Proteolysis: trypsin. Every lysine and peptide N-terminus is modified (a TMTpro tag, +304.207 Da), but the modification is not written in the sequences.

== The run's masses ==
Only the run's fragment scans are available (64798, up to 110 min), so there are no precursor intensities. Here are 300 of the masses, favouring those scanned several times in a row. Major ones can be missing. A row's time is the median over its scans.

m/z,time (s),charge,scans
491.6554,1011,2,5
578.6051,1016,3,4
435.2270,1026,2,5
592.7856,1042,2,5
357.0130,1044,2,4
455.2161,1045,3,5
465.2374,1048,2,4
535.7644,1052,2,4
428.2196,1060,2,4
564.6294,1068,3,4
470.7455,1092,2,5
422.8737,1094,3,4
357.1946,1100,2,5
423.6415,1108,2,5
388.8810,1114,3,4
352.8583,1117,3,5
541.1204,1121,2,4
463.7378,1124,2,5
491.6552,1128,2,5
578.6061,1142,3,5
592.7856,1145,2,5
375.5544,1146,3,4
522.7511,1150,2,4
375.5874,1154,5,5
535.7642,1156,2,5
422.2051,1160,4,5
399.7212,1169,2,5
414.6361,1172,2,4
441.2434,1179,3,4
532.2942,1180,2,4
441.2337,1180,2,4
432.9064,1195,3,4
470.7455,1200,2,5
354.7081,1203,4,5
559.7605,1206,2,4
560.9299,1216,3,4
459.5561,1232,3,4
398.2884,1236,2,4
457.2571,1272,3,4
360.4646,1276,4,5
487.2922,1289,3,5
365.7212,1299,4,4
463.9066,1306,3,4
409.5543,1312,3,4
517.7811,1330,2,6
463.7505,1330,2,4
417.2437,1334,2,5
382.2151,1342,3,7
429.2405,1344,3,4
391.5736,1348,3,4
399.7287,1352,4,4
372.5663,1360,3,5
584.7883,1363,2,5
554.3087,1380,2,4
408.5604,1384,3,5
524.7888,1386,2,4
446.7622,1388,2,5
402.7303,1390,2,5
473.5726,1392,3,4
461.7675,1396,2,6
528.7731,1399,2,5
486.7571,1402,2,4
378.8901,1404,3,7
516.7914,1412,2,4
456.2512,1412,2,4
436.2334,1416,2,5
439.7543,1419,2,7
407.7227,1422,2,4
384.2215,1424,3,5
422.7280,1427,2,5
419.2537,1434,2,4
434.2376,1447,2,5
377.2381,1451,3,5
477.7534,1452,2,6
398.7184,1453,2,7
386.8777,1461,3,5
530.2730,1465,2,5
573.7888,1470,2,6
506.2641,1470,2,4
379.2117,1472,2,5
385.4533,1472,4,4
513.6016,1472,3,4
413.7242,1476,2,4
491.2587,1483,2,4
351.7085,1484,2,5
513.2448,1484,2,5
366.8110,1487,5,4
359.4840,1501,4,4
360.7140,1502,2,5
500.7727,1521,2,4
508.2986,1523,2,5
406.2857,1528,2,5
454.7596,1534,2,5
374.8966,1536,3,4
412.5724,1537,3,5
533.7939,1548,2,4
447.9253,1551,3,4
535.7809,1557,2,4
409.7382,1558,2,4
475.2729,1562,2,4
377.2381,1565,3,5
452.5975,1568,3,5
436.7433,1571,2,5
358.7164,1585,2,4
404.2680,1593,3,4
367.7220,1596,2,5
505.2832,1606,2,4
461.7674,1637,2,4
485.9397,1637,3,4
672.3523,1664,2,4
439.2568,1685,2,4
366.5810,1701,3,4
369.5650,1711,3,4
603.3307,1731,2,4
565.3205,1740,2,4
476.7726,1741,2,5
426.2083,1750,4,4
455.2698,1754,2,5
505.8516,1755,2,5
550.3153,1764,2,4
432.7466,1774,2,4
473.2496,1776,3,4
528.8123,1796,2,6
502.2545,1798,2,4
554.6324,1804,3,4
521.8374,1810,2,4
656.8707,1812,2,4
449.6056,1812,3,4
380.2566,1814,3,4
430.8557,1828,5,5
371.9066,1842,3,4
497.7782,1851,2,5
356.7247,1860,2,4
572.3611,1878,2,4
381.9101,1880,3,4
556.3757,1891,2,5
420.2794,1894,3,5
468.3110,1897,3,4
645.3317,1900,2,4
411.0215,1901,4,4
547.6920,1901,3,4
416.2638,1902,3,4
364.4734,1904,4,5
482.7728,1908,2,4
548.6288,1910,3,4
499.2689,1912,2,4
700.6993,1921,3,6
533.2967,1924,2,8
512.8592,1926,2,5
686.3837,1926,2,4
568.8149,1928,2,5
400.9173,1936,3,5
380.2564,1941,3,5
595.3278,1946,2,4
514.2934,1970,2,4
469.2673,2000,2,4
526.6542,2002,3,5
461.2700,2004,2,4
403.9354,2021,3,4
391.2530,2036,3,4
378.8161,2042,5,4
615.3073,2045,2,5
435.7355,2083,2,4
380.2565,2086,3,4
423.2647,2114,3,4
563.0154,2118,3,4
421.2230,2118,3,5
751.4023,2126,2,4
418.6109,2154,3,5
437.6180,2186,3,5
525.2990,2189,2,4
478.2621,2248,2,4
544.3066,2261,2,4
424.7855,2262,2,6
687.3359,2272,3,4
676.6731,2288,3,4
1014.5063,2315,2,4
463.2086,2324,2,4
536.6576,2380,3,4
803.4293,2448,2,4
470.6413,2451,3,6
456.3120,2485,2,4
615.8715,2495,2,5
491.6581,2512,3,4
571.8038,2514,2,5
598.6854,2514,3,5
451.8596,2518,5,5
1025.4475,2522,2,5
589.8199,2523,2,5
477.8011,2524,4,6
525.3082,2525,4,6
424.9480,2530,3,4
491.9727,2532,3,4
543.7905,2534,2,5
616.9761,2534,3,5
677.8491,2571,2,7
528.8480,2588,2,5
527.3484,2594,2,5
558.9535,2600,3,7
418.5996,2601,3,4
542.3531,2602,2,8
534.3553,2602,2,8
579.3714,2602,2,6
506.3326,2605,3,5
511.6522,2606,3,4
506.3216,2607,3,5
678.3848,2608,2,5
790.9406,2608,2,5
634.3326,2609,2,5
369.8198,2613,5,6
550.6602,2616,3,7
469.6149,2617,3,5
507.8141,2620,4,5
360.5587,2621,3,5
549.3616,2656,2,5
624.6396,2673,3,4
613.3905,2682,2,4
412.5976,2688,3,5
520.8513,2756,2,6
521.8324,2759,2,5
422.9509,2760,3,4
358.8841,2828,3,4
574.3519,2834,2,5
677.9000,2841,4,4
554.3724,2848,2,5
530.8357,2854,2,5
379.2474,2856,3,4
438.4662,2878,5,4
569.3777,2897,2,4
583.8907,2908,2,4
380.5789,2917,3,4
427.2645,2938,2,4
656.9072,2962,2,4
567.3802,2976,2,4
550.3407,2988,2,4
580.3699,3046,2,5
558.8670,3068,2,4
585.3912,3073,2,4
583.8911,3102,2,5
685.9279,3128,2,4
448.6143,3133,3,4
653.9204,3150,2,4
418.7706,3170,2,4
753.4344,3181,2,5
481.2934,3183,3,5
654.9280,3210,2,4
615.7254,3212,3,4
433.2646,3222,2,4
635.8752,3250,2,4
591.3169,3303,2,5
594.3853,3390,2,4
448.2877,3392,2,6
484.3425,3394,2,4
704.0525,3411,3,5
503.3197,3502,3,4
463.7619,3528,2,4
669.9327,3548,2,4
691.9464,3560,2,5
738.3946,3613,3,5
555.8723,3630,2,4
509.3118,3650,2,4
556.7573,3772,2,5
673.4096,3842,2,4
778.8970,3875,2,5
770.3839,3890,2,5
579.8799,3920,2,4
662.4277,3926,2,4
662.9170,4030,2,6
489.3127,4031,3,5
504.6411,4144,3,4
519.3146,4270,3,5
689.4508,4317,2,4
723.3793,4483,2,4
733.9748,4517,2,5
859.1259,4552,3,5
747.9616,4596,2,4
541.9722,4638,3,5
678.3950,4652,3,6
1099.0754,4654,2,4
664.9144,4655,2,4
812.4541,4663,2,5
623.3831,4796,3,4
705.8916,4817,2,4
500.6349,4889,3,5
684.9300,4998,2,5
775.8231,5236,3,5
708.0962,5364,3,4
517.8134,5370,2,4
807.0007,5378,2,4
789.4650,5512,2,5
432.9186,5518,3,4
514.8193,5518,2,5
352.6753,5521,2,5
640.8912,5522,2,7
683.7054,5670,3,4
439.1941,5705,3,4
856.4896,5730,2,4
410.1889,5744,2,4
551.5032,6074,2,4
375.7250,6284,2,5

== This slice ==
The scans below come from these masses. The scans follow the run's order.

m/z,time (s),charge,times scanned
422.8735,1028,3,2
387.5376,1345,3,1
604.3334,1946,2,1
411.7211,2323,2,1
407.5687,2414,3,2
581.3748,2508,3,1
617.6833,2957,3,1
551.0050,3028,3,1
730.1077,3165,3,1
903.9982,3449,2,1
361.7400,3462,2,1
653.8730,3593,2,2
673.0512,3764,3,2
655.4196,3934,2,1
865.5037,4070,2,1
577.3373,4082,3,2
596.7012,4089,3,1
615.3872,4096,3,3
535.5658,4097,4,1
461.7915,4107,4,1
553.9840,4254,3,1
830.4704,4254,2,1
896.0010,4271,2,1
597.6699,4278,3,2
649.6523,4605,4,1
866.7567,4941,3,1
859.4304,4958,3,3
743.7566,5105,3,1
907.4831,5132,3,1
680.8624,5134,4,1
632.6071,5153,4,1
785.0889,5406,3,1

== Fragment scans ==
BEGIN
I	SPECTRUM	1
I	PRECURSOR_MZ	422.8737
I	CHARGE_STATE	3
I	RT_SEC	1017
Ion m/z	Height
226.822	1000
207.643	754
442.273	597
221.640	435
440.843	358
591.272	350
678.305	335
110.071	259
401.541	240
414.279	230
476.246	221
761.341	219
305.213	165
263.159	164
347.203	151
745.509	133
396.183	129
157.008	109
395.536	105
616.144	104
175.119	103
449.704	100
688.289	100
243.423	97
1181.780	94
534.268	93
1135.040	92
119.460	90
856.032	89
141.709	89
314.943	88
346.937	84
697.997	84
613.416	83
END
Candidates:
  HM(+15.99)SDETAR 99%
Fragment matches: 175.119 y1; 347.203 y3; 476.246 y4; 591.272 y5; 678.305 y6; 442.273 b1; 221.640 b1(2+); 396.183 b4(2+); 761.341 y7-CH4SO; 414.279 a1; 401.541 precursor-CH4SO(3+); 110.071 imm H; 305.213 tag ion

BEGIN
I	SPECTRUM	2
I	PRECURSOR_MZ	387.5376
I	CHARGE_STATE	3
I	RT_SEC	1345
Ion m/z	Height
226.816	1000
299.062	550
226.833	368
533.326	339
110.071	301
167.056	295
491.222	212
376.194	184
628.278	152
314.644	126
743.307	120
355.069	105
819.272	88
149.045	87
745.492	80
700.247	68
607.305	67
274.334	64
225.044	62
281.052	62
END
Candidates:
  IDHDNSR 90%
Fragment matches: 376.194 y3; 491.222 y4; 628.278 y5; 314.644 y5(2+); 743.307 y6; 533.326 b2; 110.071 imm H

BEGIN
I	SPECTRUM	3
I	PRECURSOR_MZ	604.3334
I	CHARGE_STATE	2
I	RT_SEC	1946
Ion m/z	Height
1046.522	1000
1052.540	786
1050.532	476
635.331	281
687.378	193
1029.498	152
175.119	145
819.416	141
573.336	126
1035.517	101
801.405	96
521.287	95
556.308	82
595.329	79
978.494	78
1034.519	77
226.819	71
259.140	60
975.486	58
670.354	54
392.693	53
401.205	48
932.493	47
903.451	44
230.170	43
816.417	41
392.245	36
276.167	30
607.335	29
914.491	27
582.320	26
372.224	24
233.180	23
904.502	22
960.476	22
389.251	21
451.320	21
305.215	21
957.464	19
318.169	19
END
Candidates:
  SENPSITR 99%
Fragment matches: 175.119 y1; 276.167 y2; 389.251 y3; 573.336 y5; 687.378 y6; 816.417 y7; 392.245 b1; 521.287 b2; 635.331 b3; 819.416 b5; 932.493 b6; 259.140 y2-NH3; 372.224 y3-NH3; 556.308 y5-NH3; 670.354 y6-NH3; 801.405 b5-H2O; 914.491 b6-H2O; 607.335 a3; 904.502 a6; 595.329 precursor-H2O(2+); 305.215 tag ion

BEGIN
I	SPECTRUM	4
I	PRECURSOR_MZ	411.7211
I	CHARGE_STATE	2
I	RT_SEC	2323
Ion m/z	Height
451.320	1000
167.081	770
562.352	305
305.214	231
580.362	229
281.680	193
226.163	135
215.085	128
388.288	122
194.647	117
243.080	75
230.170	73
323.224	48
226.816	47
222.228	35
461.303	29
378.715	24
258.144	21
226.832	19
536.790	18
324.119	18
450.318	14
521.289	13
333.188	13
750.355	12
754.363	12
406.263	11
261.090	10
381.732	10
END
Candidates: none found

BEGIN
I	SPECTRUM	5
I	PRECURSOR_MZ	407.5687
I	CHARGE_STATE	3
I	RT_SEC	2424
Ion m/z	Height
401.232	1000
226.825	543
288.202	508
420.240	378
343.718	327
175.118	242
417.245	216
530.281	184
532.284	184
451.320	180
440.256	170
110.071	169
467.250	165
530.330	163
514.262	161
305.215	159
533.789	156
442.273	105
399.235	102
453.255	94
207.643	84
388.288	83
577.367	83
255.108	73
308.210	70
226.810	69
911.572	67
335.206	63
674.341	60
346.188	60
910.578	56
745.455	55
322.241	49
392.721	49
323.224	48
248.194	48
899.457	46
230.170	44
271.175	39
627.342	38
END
Candidates:
  DDRIEIR 99%
Fragment matches: 175.118 y1; 288.202 y2; 417.245 y3; 530.330 y4; 343.718 y5(2+); 401.232 y6(2+); 420.240 b1; 346.188 b3(2+); 467.250 b5(2+); 271.175 y2-NH3; 399.235 y3-H2O; 335.206 y5-NH3(2+); 392.721 y6-NH3(2+); 674.341 b3-NH3; 514.262 int. DRIE; 305.215 tag ion

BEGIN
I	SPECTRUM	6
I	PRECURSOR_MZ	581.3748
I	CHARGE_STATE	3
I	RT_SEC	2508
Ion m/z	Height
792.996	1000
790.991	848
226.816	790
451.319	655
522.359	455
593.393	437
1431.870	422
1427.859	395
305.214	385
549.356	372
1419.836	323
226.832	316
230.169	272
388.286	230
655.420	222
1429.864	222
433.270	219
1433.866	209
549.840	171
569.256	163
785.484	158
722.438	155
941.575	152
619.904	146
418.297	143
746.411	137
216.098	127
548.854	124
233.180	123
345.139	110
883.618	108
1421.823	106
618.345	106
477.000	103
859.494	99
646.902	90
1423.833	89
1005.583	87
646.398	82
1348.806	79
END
Candidates:
  QANQLKK 99%
Fragment matches: 451.319 y1; 883.618 y2; 619.904 y5(2+); 655.420 y6(2+); 433.270 b1; 618.345 b3; 746.411 b4; 859.494 b5; 646.398 b6(2+); 646.902 y6-NH3(2+); 305.214 tag ion

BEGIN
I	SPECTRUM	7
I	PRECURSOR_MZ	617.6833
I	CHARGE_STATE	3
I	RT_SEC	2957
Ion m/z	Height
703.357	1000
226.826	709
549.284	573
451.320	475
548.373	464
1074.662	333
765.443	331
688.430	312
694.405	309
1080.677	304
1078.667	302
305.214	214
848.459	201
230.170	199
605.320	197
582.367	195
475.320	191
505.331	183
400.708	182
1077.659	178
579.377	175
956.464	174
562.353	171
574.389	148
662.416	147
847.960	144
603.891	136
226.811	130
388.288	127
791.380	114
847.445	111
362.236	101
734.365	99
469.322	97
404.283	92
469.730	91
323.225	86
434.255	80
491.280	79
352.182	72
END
Candidates: not identified

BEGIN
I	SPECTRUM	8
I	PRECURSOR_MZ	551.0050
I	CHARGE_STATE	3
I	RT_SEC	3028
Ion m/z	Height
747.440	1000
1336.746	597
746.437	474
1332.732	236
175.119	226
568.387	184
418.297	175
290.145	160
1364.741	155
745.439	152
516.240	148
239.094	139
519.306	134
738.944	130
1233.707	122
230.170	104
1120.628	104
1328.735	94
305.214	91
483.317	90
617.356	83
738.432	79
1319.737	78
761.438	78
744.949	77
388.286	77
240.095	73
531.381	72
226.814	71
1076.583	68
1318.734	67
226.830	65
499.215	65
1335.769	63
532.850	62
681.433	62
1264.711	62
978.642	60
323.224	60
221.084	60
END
Candidates:
  IITAKPEDR 99%
Fragment matches: 175.119 y1; 290.145 y2; 516.240 y4; 1120.628 y7; 1233.707 y8; 617.356 y8(2+); 418.297 b1; 531.381 b2; 568.387 b5(2+); 681.433 b7(2+); 738.944 b8(2+); 499.215 y4-NH3; 305.214 tag ion

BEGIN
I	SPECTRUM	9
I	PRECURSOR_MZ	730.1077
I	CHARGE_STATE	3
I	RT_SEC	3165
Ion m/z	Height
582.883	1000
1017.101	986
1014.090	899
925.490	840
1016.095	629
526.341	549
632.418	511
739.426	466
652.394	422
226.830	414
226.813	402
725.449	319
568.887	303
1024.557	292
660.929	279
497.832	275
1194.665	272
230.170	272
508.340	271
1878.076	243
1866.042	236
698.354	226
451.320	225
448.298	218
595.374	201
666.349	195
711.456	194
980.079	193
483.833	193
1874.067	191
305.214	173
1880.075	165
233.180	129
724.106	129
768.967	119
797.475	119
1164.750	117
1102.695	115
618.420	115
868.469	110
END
Candidates:
  GKTVGLVGESGSGK 99%
Fragment matches: 451.320 y1; 508.340 y2; 595.374 y3; 652.394 y4; 739.426 y5; 868.469 y6; 925.490 y7; 1024.557 y8; 1194.665 y10; 448.298 b3(2+); 497.832 b4(2+); 526.341 b5(2+); 1164.750 b6; 582.883 b6(2+); 632.418 b7(2+); 660.929 b8(2+); 725.449 b9(2+); 768.967 b10(2+); 797.475 b11(2+); 724.106 precursor-H2O(3+); 305.214 tag ion

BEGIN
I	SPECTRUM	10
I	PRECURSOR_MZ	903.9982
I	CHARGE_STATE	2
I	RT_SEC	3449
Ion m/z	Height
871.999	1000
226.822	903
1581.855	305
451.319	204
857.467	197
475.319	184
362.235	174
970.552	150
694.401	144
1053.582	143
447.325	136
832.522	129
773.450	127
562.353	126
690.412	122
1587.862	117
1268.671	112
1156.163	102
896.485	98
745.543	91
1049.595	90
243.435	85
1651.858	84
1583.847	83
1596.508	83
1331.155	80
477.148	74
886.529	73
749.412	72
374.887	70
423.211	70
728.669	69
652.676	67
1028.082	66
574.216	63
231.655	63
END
Candidates:
  GISQM(+15.99)IYGADK 99%
Fragment matches: 451.319 y1; 694.401 y4; 857.467 y5; 970.552 y6; 362.235 b1; 475.319 b2; 562.353 b3; 690.412 b4; 1053.582 y7-CH4SO; 1268.671 y9-CH4SO; 773.450 b5-CH4SO; 886.529 b6-CH4SO; 1049.595 b7-CH4SO; 447.325 a2; 871.999 precursor-CH4SO(2+)

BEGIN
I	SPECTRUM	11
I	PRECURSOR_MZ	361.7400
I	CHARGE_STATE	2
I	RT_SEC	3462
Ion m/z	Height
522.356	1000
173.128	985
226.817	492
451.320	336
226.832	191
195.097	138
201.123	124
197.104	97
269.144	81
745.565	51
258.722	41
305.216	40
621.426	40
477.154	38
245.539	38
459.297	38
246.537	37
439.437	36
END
Candidates: no reliable match

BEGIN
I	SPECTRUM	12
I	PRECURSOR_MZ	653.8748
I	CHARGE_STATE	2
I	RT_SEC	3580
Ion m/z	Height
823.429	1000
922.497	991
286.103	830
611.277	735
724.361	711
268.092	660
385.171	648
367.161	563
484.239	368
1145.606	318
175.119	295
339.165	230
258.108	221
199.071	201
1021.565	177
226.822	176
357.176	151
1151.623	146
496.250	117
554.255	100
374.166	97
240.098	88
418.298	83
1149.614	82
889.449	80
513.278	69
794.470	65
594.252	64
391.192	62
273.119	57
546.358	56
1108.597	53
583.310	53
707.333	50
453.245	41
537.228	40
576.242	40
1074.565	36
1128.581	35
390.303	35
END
Candidates:
  IQFTPPGSR 70%
Fragment matches: 175.119 y1; 513.278 y5; 889.449 y8; 418.298 b1; 546.358 b2; 794.470 b4; 496.250 y5-NH3; 390.303 a1

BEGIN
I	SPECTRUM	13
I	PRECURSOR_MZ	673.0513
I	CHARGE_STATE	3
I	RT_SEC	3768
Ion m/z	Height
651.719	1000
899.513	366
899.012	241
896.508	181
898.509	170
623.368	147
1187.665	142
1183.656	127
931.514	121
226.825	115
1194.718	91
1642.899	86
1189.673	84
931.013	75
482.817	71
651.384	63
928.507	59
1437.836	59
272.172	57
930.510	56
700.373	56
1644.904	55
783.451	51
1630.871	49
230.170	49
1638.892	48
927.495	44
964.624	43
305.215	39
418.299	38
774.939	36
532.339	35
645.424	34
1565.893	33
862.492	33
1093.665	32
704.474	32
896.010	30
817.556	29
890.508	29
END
Candidates:
  M(+15.99)QGSVTEFLKPR 90%
Fragment matches: 272.172 y2; 704.474 y3; 817.556 y4; 964.624 y5; 482.817 y5(2+); 1093.665 y6; 1194.718 y7; 1437.836 y10; 1565.893 y11; 783.451 y11(2+); 774.939 y11-NH3(2+); 651.719 precursor-CH4SO(3+); 305.215 tag ion

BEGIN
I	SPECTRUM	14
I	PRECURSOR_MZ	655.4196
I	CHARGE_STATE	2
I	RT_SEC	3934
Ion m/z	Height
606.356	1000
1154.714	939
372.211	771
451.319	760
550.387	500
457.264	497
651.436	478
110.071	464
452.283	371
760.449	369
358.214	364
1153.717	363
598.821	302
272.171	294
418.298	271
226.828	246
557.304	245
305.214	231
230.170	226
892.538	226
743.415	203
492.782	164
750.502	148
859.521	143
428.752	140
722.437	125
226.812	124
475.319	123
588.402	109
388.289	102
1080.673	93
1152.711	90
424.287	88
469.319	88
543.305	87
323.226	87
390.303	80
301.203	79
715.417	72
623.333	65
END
Candidates:
  LGLGDVK 95%
Fragment matches: 451.319 y1; 550.387 y2; 722.437 y4; 892.538 y6; 418.298 b1; 475.319 b2; 588.402 b3; 760.449 b5; 859.521 b6; 390.303 a1; 305.214 tag ion
Probable co-eluting peptide: FPGHLGAETVTVK [z=3] - 606.356 b3; 651.436 y3; 743.415 b4; 750.502 y4

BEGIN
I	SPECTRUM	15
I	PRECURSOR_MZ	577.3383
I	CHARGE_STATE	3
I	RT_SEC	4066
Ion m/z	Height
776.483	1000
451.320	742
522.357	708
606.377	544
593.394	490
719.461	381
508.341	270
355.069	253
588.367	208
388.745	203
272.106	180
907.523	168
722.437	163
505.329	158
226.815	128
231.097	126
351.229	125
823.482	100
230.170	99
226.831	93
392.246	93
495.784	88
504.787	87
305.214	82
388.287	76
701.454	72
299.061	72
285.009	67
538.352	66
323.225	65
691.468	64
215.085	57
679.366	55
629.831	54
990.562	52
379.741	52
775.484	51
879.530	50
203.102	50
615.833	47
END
Candidates:
  SLTLGMTEAAK 99%
Fragment matches: 451.320 y1; 522.357 y2; 593.394 y3; 722.437 y4; 823.482 y5; 392.246 b1; 505.329 b2; 606.377 b3; 719.461 b4; 776.483 b5; 907.523 b6; 588.367 b3-H2O; 701.454 b4-H2O; 990.562 b7-H2O; 691.468 a4; 879.530 a6; 203.102 int. TE-CO; 231.097 int. TE; 305.214 tag ion

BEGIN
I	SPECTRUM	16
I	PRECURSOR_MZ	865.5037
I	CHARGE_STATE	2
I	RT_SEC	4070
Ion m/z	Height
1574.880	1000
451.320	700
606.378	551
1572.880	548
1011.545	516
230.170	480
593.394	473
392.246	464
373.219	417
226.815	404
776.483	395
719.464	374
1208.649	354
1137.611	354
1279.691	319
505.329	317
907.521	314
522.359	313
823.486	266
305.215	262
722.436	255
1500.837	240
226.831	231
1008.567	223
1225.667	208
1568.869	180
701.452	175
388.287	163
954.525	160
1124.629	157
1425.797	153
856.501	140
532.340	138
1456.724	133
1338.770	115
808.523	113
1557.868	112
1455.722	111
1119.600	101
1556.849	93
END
Same neutral mass as scan 15, in a different charge state and at about the same time. Recurring here: that scan's b4, b5, b6, y1, y2, y3, y4 and y5.
Candidates:
  SLTLGMTEAAK 99%
Fragment matches: 451.320 y1; 522.359 y2; 593.394 y3; 722.436 y4; 823.486 y5; 954.525 y6; 1011.545 y7; 1124.629 y8; 1225.667 y9; 1338.770 y10; 392.246 b1; 505.329 b2; 606.378 b3; 719.464 b4; 776.483 b5; 907.521 b6; 1008.567 b7; 1137.611 b8; 1208.649 b9; 1279.691 b10; 701.452 b4-H2O; 1119.600 b8-H2O; 856.501 precursor-H2O(2+); 305.215 tag ion

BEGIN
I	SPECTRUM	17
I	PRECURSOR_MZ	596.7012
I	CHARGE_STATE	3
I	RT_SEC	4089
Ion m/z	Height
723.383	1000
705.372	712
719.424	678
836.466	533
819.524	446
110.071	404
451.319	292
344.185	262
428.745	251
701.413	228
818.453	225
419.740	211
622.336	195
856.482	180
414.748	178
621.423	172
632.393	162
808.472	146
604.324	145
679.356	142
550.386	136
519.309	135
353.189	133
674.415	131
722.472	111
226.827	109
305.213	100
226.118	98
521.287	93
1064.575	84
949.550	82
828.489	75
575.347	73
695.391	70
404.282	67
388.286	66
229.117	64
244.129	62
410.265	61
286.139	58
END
Candidates:
  VDLSHIPTAVK 99%
Fragment matches: 451.319 y1; 550.386 y2; 621.423 y3; 722.472 y4; 819.524 y5; 410.265 y5(2+); 404.282 b1; 519.309 b2; 632.393 b3; 719.424 b4; 856.482 b5; 428.745 b5(2+); 701.413 b4-H2O; 419.740 b5-H2O(2+); 828.489 a5; 229.117 int. DL; 110.071 imm H; 305.213 tag ion

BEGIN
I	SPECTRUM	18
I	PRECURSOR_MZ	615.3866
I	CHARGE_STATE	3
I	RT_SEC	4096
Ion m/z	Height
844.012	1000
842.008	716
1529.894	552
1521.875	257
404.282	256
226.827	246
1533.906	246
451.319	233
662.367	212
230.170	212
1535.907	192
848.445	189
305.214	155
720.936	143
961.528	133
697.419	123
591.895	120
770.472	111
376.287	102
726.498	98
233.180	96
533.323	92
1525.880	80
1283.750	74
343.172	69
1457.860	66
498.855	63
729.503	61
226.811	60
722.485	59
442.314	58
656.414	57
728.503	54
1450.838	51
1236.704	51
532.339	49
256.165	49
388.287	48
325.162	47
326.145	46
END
Candidates:
  VEEWIKK 99%
Fragment matches: 451.319 y1; 442.314 y2(2+); 498.855 y3(2+); 591.895 y4(2+); 656.414 y5(2+); 720.936 y6(2+); 404.282 b1; 533.323 b2; 662.367 b3; 848.445 b4; 961.528 b5; 697.419 b6(2+); 376.287 a1; 305.214 tag ion

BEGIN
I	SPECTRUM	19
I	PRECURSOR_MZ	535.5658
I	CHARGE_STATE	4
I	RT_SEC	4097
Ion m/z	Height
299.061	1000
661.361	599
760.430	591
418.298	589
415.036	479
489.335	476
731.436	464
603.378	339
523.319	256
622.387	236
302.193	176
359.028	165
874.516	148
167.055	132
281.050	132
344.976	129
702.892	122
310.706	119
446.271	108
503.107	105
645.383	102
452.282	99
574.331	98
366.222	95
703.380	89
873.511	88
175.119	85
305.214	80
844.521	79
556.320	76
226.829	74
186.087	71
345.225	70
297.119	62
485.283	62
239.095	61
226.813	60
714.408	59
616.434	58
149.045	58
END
Candidates:
  FAVIDSDVKAPNVR 90%
Fragment matches: 175.119 y1; 485.283 y4; 556.320 y5; 645.383 y9(2+); 702.892 y10(2+); 452.282 b1; 523.319 b2; 622.387 b3; 305.214 tag ion

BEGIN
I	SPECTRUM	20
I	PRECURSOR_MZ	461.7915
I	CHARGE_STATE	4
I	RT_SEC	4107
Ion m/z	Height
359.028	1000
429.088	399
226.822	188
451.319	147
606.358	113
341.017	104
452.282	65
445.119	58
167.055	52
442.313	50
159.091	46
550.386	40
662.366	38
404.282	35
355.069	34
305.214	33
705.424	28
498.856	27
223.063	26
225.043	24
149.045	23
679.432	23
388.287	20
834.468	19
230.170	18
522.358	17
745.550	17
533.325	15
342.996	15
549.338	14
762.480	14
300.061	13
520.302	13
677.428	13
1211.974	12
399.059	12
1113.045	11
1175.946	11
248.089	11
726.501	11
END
The same neutral mass as scan 18, at another charge and at about the same time. Recurring here: scan 18's b1, b2, b3, y1, y2(2+) and y3(2+).
Candidates:
  VEEWIKK 90%
Fragment matches: 451.319 y1; 442.313 y2(2+); 498.856 y3(2+); 404.282 b1; 533.325 b2; 662.366 b3; 159.091 imm W; 305.214 tag ion

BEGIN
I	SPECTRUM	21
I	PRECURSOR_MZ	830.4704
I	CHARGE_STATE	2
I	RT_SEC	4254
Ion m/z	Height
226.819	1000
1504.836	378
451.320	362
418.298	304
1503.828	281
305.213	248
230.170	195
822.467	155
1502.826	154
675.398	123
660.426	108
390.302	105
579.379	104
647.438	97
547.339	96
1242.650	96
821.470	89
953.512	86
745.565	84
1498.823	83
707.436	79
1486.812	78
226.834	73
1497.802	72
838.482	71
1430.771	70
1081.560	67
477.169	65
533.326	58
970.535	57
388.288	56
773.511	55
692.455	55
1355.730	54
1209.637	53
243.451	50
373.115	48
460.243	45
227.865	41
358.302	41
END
Candidates:
  IEQFMQQK 99%
Fragment matches: 451.320 y1; 579.379 y2; 707.436 y3; 838.482 y4; 1242.650 y7; 418.298 b1; 547.339 b2; 675.398 b3; 822.467 b4; 953.512 b5; 1081.560 b6; 1209.637 b7; 390.302 a1; 821.470 precursor-H2O(2+); 305.213 tag ion

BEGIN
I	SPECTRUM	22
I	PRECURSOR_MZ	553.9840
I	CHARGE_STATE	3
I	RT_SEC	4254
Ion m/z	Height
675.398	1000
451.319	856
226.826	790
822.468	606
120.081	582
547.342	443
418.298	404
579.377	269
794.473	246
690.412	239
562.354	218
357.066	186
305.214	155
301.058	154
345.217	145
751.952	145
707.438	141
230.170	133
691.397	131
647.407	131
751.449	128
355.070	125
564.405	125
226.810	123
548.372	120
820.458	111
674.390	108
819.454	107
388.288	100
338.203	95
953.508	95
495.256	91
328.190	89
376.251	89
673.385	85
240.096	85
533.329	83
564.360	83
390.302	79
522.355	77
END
Same neutral mass as scan 21, in a different charge state and at about the same time. Recurring here: that scan's b1, b2, b3, b4, b5, y1, y2 and y3.
Candidates:
  IEQFMQQK 99%
Fragment matches: 451.319 y1; 579.377 y2; 707.438 y3; 418.298 b1; 547.342 b2; 675.398 b3; 822.468 b4; 953.508 b5; 562.354 y2-NH3; 690.412 y3-NH3; 390.302 a1; 647.407 a3; 794.473 a4; 120.081 imm F; 305.214 tag ion

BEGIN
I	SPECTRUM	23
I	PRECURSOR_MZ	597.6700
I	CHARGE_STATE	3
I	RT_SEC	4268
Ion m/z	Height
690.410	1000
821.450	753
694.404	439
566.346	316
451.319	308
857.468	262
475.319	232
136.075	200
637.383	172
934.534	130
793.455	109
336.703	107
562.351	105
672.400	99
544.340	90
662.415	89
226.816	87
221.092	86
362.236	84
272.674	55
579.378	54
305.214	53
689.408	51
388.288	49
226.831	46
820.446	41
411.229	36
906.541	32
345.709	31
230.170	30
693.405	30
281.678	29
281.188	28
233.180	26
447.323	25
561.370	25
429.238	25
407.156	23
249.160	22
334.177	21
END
Against scan 10, this peptide measures about 15.99 Da lighter. The peaks in common include that scan's b1, b2, b3, b4, y1, y4 and y5.
Candidates:
  GISQMIYGADK 99%
Fragment matches: 451.319 y1; 566.346 y2; 637.383 y3; 694.404 y4; 857.468 y5; 429.238 y5(2+); 362.236 b1; 475.319 b2; 562.351 b3; 690.410 b4; 821.450 b5; 934.534 b6; 544.340 b3-H2O; 672.400 b4-H2O; 447.323 a2; 662.415 a4; 793.455 a5; 906.541 a6; 221.092 int. YG; 334.177 int. IYG; 407.156 int. YGAD; 136.075 imm Y; 305.214 tag ion

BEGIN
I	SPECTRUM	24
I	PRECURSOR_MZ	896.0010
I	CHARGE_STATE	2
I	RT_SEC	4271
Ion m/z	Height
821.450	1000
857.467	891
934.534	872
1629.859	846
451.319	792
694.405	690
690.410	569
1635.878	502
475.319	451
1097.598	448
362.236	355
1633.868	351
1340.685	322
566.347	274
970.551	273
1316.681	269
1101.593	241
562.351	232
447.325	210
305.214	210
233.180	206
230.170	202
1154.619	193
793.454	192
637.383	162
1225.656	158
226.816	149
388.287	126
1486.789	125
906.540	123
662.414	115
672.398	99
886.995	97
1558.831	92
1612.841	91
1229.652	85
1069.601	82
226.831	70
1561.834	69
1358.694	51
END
Same neutral mass as scan 23, at another charge and at about the same time. Recurring here: that scan's b4, b5, b6, y1, y2, y3, y4 and y5.
Candidates:
  GISQMIYGADK 99%
Fragment matches: 451.319 y1; 566.347 y2; 637.383 y3; 694.405 y4; 857.467 y5; 970.551 y6; 1101.593 y7; 1229.652 y8; 1316.681 y9; 362.236 b1; 475.319 b2; 562.351 b3; 690.410 b4; 821.450 b5; 934.534 b6; 1097.598 b7; 1154.619 b8; 1225.656 b9; 1340.685 b10; 672.398 b4-H2O; 447.325 a2; 662.414 a4; 793.454 a5; 906.540 a6; 1069.601 a7; 886.995 precursor-H2O(2+); 305.214 tag ion

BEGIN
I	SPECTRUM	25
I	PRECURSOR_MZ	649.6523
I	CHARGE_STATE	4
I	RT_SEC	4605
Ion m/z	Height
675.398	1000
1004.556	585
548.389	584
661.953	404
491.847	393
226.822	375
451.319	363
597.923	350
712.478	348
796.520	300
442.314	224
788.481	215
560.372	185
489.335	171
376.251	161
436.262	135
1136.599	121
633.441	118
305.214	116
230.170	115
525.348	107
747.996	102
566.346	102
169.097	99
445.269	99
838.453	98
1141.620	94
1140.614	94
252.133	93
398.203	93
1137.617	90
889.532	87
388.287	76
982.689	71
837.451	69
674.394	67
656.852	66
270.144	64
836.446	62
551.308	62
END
Candidates:
  ALADITDPATGAVIVKK 99%
Fragment matches: 451.319 y1; 442.314 y2(2+); 982.689 y3; 491.847 y3(2+); 548.389 y4(2+); 597.923 y5(2+); 633.441 y6(2+); 661.953 y7(2+); 712.478 y8(2+); 747.996 y9(2+); 796.520 y10(2+); 376.251 b1; 489.335 b2; 560.372 b3; 675.398 b4; 788.481 b5; 889.532 b6; 1004.556 b7; 169.097 int. PA; 252.133 int. PAT-H2O; 270.144 int. PAT; 398.203 int. PATGA; 305.214 tag ion

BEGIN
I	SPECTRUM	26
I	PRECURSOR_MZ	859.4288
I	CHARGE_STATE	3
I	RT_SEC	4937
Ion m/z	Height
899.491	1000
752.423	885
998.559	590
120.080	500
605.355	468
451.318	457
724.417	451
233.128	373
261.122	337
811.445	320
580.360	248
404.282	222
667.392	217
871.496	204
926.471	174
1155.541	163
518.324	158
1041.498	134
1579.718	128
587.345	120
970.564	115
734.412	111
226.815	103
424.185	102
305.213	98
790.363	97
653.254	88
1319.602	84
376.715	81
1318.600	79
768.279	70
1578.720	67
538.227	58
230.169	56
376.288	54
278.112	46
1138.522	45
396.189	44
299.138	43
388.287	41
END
Candidates:
  VNSFFVPYYNDDSGSEK 99%
Fragment matches: 451.318 y1; 580.360 y2; 667.392 y3; 724.417 y4; 811.445 y5; 926.471 y6; 1041.498 y7; 1155.541 y8; 1318.600 y9; 1578.720 y11; 404.282 b1; 518.324 b2; 605.355 b3; 752.423 b4; 899.491 b5; 998.559 b6; 1138.522 y8-NH3; 587.345 b3-H2O; 734.412 b4-H2O; 376.288 a1; 871.496 a5; 970.564 a6; 233.128 int. PY-CO; 261.122 int. PY; 278.112 int. YN; 424.185 int. PYY; 538.227 int. PYYN; 653.254 int. PYYND; 768.279 int. PYYNDD; 120.080 imm F; 305.213 tag ion; 1319.602 y9 13C

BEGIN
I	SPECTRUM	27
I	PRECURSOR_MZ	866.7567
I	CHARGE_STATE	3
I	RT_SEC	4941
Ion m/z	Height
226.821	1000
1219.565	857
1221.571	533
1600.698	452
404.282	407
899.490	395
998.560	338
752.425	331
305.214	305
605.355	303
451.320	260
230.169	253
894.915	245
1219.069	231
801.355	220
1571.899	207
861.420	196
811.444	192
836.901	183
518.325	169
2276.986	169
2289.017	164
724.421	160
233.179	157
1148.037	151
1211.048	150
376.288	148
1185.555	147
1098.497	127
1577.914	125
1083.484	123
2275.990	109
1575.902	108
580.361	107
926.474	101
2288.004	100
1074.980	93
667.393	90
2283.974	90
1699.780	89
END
Relative to scan 26, this peptide measures about 21.98 Da heavier. Shared peaks include scan 26's b5, b6, y1, y2, y3, y4, y5 and y6. Shifted by that mass: that scan's y11 to 1600.698.
Candidates:
  VNSFFVPYYNDDSGSEK and a sodium ion in place of a proton (+21.982 Da), position not fixed by the fragments 90%
Fragment matches: 451.320 y1; 580.361 y2; 667.393 y3; 724.421 y4; 811.444 y5; 926.474 y6; 1600.698 y11; 1699.780 y12; 404.282 b1; 518.325 b2; 605.355 b3; 752.425 b4; 899.490 b5; 998.560 b6; 376.288 a1; 305.214 tag ion

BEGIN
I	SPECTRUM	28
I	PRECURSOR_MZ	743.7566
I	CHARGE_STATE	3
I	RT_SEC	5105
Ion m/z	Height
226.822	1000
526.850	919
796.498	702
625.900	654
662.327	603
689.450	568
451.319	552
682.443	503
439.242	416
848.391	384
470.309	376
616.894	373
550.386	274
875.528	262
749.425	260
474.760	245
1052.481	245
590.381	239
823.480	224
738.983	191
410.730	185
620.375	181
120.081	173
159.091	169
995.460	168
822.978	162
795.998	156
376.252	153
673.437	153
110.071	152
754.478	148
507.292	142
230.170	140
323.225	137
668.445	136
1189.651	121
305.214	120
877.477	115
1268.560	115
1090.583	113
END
Candidates:
  ATLVWIQNEDGFVK at M+1 98%
Fragment matches: 451.319 y1; 550.386 y2; 754.478 y4; 376.252 b1; 590.381 b3; 689.450 b4; 875.528 b5; 120.081 imm F; 159.091 imm W; 305.214 tag ion

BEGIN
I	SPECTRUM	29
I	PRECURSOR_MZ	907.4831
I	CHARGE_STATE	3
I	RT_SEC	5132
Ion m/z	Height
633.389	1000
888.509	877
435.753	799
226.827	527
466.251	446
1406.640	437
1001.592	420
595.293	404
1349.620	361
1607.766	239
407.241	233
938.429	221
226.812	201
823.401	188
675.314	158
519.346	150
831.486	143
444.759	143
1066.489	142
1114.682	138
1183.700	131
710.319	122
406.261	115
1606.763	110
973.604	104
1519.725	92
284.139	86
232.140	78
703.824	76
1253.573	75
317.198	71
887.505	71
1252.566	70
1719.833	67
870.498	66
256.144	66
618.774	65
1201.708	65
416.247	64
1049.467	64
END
Candidates:
  TINPTGIISIGPWQDLDEPHGR 99%
Fragment matches: 232.140 y2; 466.251 y4; 595.293 y5; 710.319 y6; 823.401 y7; 938.429 y8; 1066.489 y9; 1252.566 y10; 1349.620 y11; 675.314 y11(2+); 1406.640 y12; 703.824 y12(2+); 1519.725 y13; 1606.763 y14; 1719.833 y15; 406.261 b1; 519.346 b2; 633.389 b3; 831.486 b5; 888.509 b6; 1001.592 b7; 1114.682 b8; 1201.708 b9; 1049.467 y9-NH3; 870.498 b6-H2O; 1183.700 b9-H2O; 973.604 a7; 256.144 int. PW-CO; 284.139 int. PW; 1253.573 y10 13C

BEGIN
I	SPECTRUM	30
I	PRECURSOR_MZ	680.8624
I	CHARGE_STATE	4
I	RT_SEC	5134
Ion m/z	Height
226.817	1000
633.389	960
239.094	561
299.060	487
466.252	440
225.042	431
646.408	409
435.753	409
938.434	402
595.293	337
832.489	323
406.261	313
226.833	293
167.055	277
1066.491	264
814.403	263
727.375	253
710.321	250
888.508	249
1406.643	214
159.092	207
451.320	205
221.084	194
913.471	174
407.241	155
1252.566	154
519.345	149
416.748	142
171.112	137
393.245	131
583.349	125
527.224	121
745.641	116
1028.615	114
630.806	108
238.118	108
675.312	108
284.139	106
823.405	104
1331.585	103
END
Same neutral mass as scan 29, at another charge and at about the same time. Shared peaks include scan 29's y5, y6, y7, y8, y9, y10, y11(2+) and y12.
Candidates:
  TINPTGIISIGPWQDLDEPHGR 99%
Fragment matches: 466.252 y4; 595.293 y5; 710.321 y6; 823.405 y7; 938.434 y8; 1066.491 y9; 1252.566 y10; 675.312 y11(2+); 1406.643 y12; 406.261 b1; 519.345 b2; 633.389 b3; 888.508 b6; 527.224 int. PWQD; 159.092 imm W
Probable co-eluting peptide: VLEWPVVVSPEGTAPR [z=3] - 646.408 b3; 727.375 y7; 814.403 y8; 832.489 b4; 913.471 y9; 1028.615 b6

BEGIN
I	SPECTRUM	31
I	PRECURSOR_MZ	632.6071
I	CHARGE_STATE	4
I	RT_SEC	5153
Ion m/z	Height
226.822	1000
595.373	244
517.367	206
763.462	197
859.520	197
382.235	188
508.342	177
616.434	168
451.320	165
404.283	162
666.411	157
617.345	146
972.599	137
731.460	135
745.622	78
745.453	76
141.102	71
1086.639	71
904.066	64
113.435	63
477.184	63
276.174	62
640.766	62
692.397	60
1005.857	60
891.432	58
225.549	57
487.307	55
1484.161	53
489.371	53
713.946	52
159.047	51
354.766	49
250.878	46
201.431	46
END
Candidates:
  VIVDQINM(+15.99)VDGFLPASGK 99%
Fragment matches: 451.320 y1; 508.342 y2; 595.373 y3; 666.411 y4; 763.462 y5; 382.235 y5(2+); 404.283 b1; 517.367 b2; 616.434 b3; 731.460 b4; 859.520 b5; 972.599 b6; 1086.639 b7; 745.453 y5-H2O; 489.371 a2

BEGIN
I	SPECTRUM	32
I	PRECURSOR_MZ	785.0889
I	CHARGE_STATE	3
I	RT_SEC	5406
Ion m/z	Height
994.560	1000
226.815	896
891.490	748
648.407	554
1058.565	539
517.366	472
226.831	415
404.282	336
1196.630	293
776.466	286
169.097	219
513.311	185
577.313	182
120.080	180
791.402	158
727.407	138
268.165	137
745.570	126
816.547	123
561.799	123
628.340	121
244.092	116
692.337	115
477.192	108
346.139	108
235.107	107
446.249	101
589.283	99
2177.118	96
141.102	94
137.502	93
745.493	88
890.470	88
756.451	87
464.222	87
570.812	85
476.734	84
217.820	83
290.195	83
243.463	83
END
Candidates:
  VLMQDFTGVPAVVDLAAM(+15.99)R 99%
Fragment matches: 577.313 y5; 692.337 y6; 791.402 y7; 890.470 y8; 1058.565 y10; 404.282 b1; 517.366 b2; 648.407 b3; 776.466 b4; 891.490 b5; 1196.630 b8; 513.311 y5-CH4SO; 628.340 y6-CH4SO; 727.407 y7-CH4SO; 994.560 y10-CH4SO; 570.812 y11-NH3(2+); 141.102 int. PA-CO; 169.097 int. PA; 244.092 int. QD; 268.165 int. VPA; 120.080 imm F

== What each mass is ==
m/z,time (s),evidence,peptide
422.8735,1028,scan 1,HM(+15.99)SDETAR
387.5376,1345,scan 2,IDHDNSR
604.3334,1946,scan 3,SENPSITR
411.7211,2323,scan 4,not assigned
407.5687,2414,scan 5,DDRIEIR
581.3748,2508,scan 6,QANQLKK
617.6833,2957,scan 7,not assigned
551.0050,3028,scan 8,IITAKPEDR
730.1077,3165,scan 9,GKTVGLVGESGSGK
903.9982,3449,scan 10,GISQM(+15.99)IYGADK
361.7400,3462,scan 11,not assigned
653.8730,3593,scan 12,IQFTPPGSR (uncertain)
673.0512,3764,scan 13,M(+15.99)QGSVTEFLKPR
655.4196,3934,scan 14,LGLGDVK
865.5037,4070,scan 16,SLTLGMTEAAK
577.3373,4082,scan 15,SLTLGMTEAAK
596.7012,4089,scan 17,VDLSHIPTAVK
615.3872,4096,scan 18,VEEWIKK
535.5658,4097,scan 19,FAVIDSDVKAPNVR
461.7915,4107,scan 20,VEEWIKK
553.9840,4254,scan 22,IEQFMQQK
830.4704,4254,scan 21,IEQFMQQK
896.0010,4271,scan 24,GISQMIYGADK
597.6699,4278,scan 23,GISQMIYGADK
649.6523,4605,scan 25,ALADITDPATGAVIVKK
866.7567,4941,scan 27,"VNSFFVPYYNDDSGSEK plus a sodium ion in place of a proton (+21.982 Da), site not determined"
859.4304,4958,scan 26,VNSFFVPYYNDDSGSEK
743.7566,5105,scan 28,ATLVWIQNEDGFVK at M+1
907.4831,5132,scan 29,TINPTGIISIGPWQDLDEPHGR
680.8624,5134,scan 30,TINPTGIISIGPWQDLDEPHGR
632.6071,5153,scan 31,VIVDQINM(+15.99)VDGFLPASGK
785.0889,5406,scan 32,VLMQDFTGVPAVVDLAAM(+15.99)R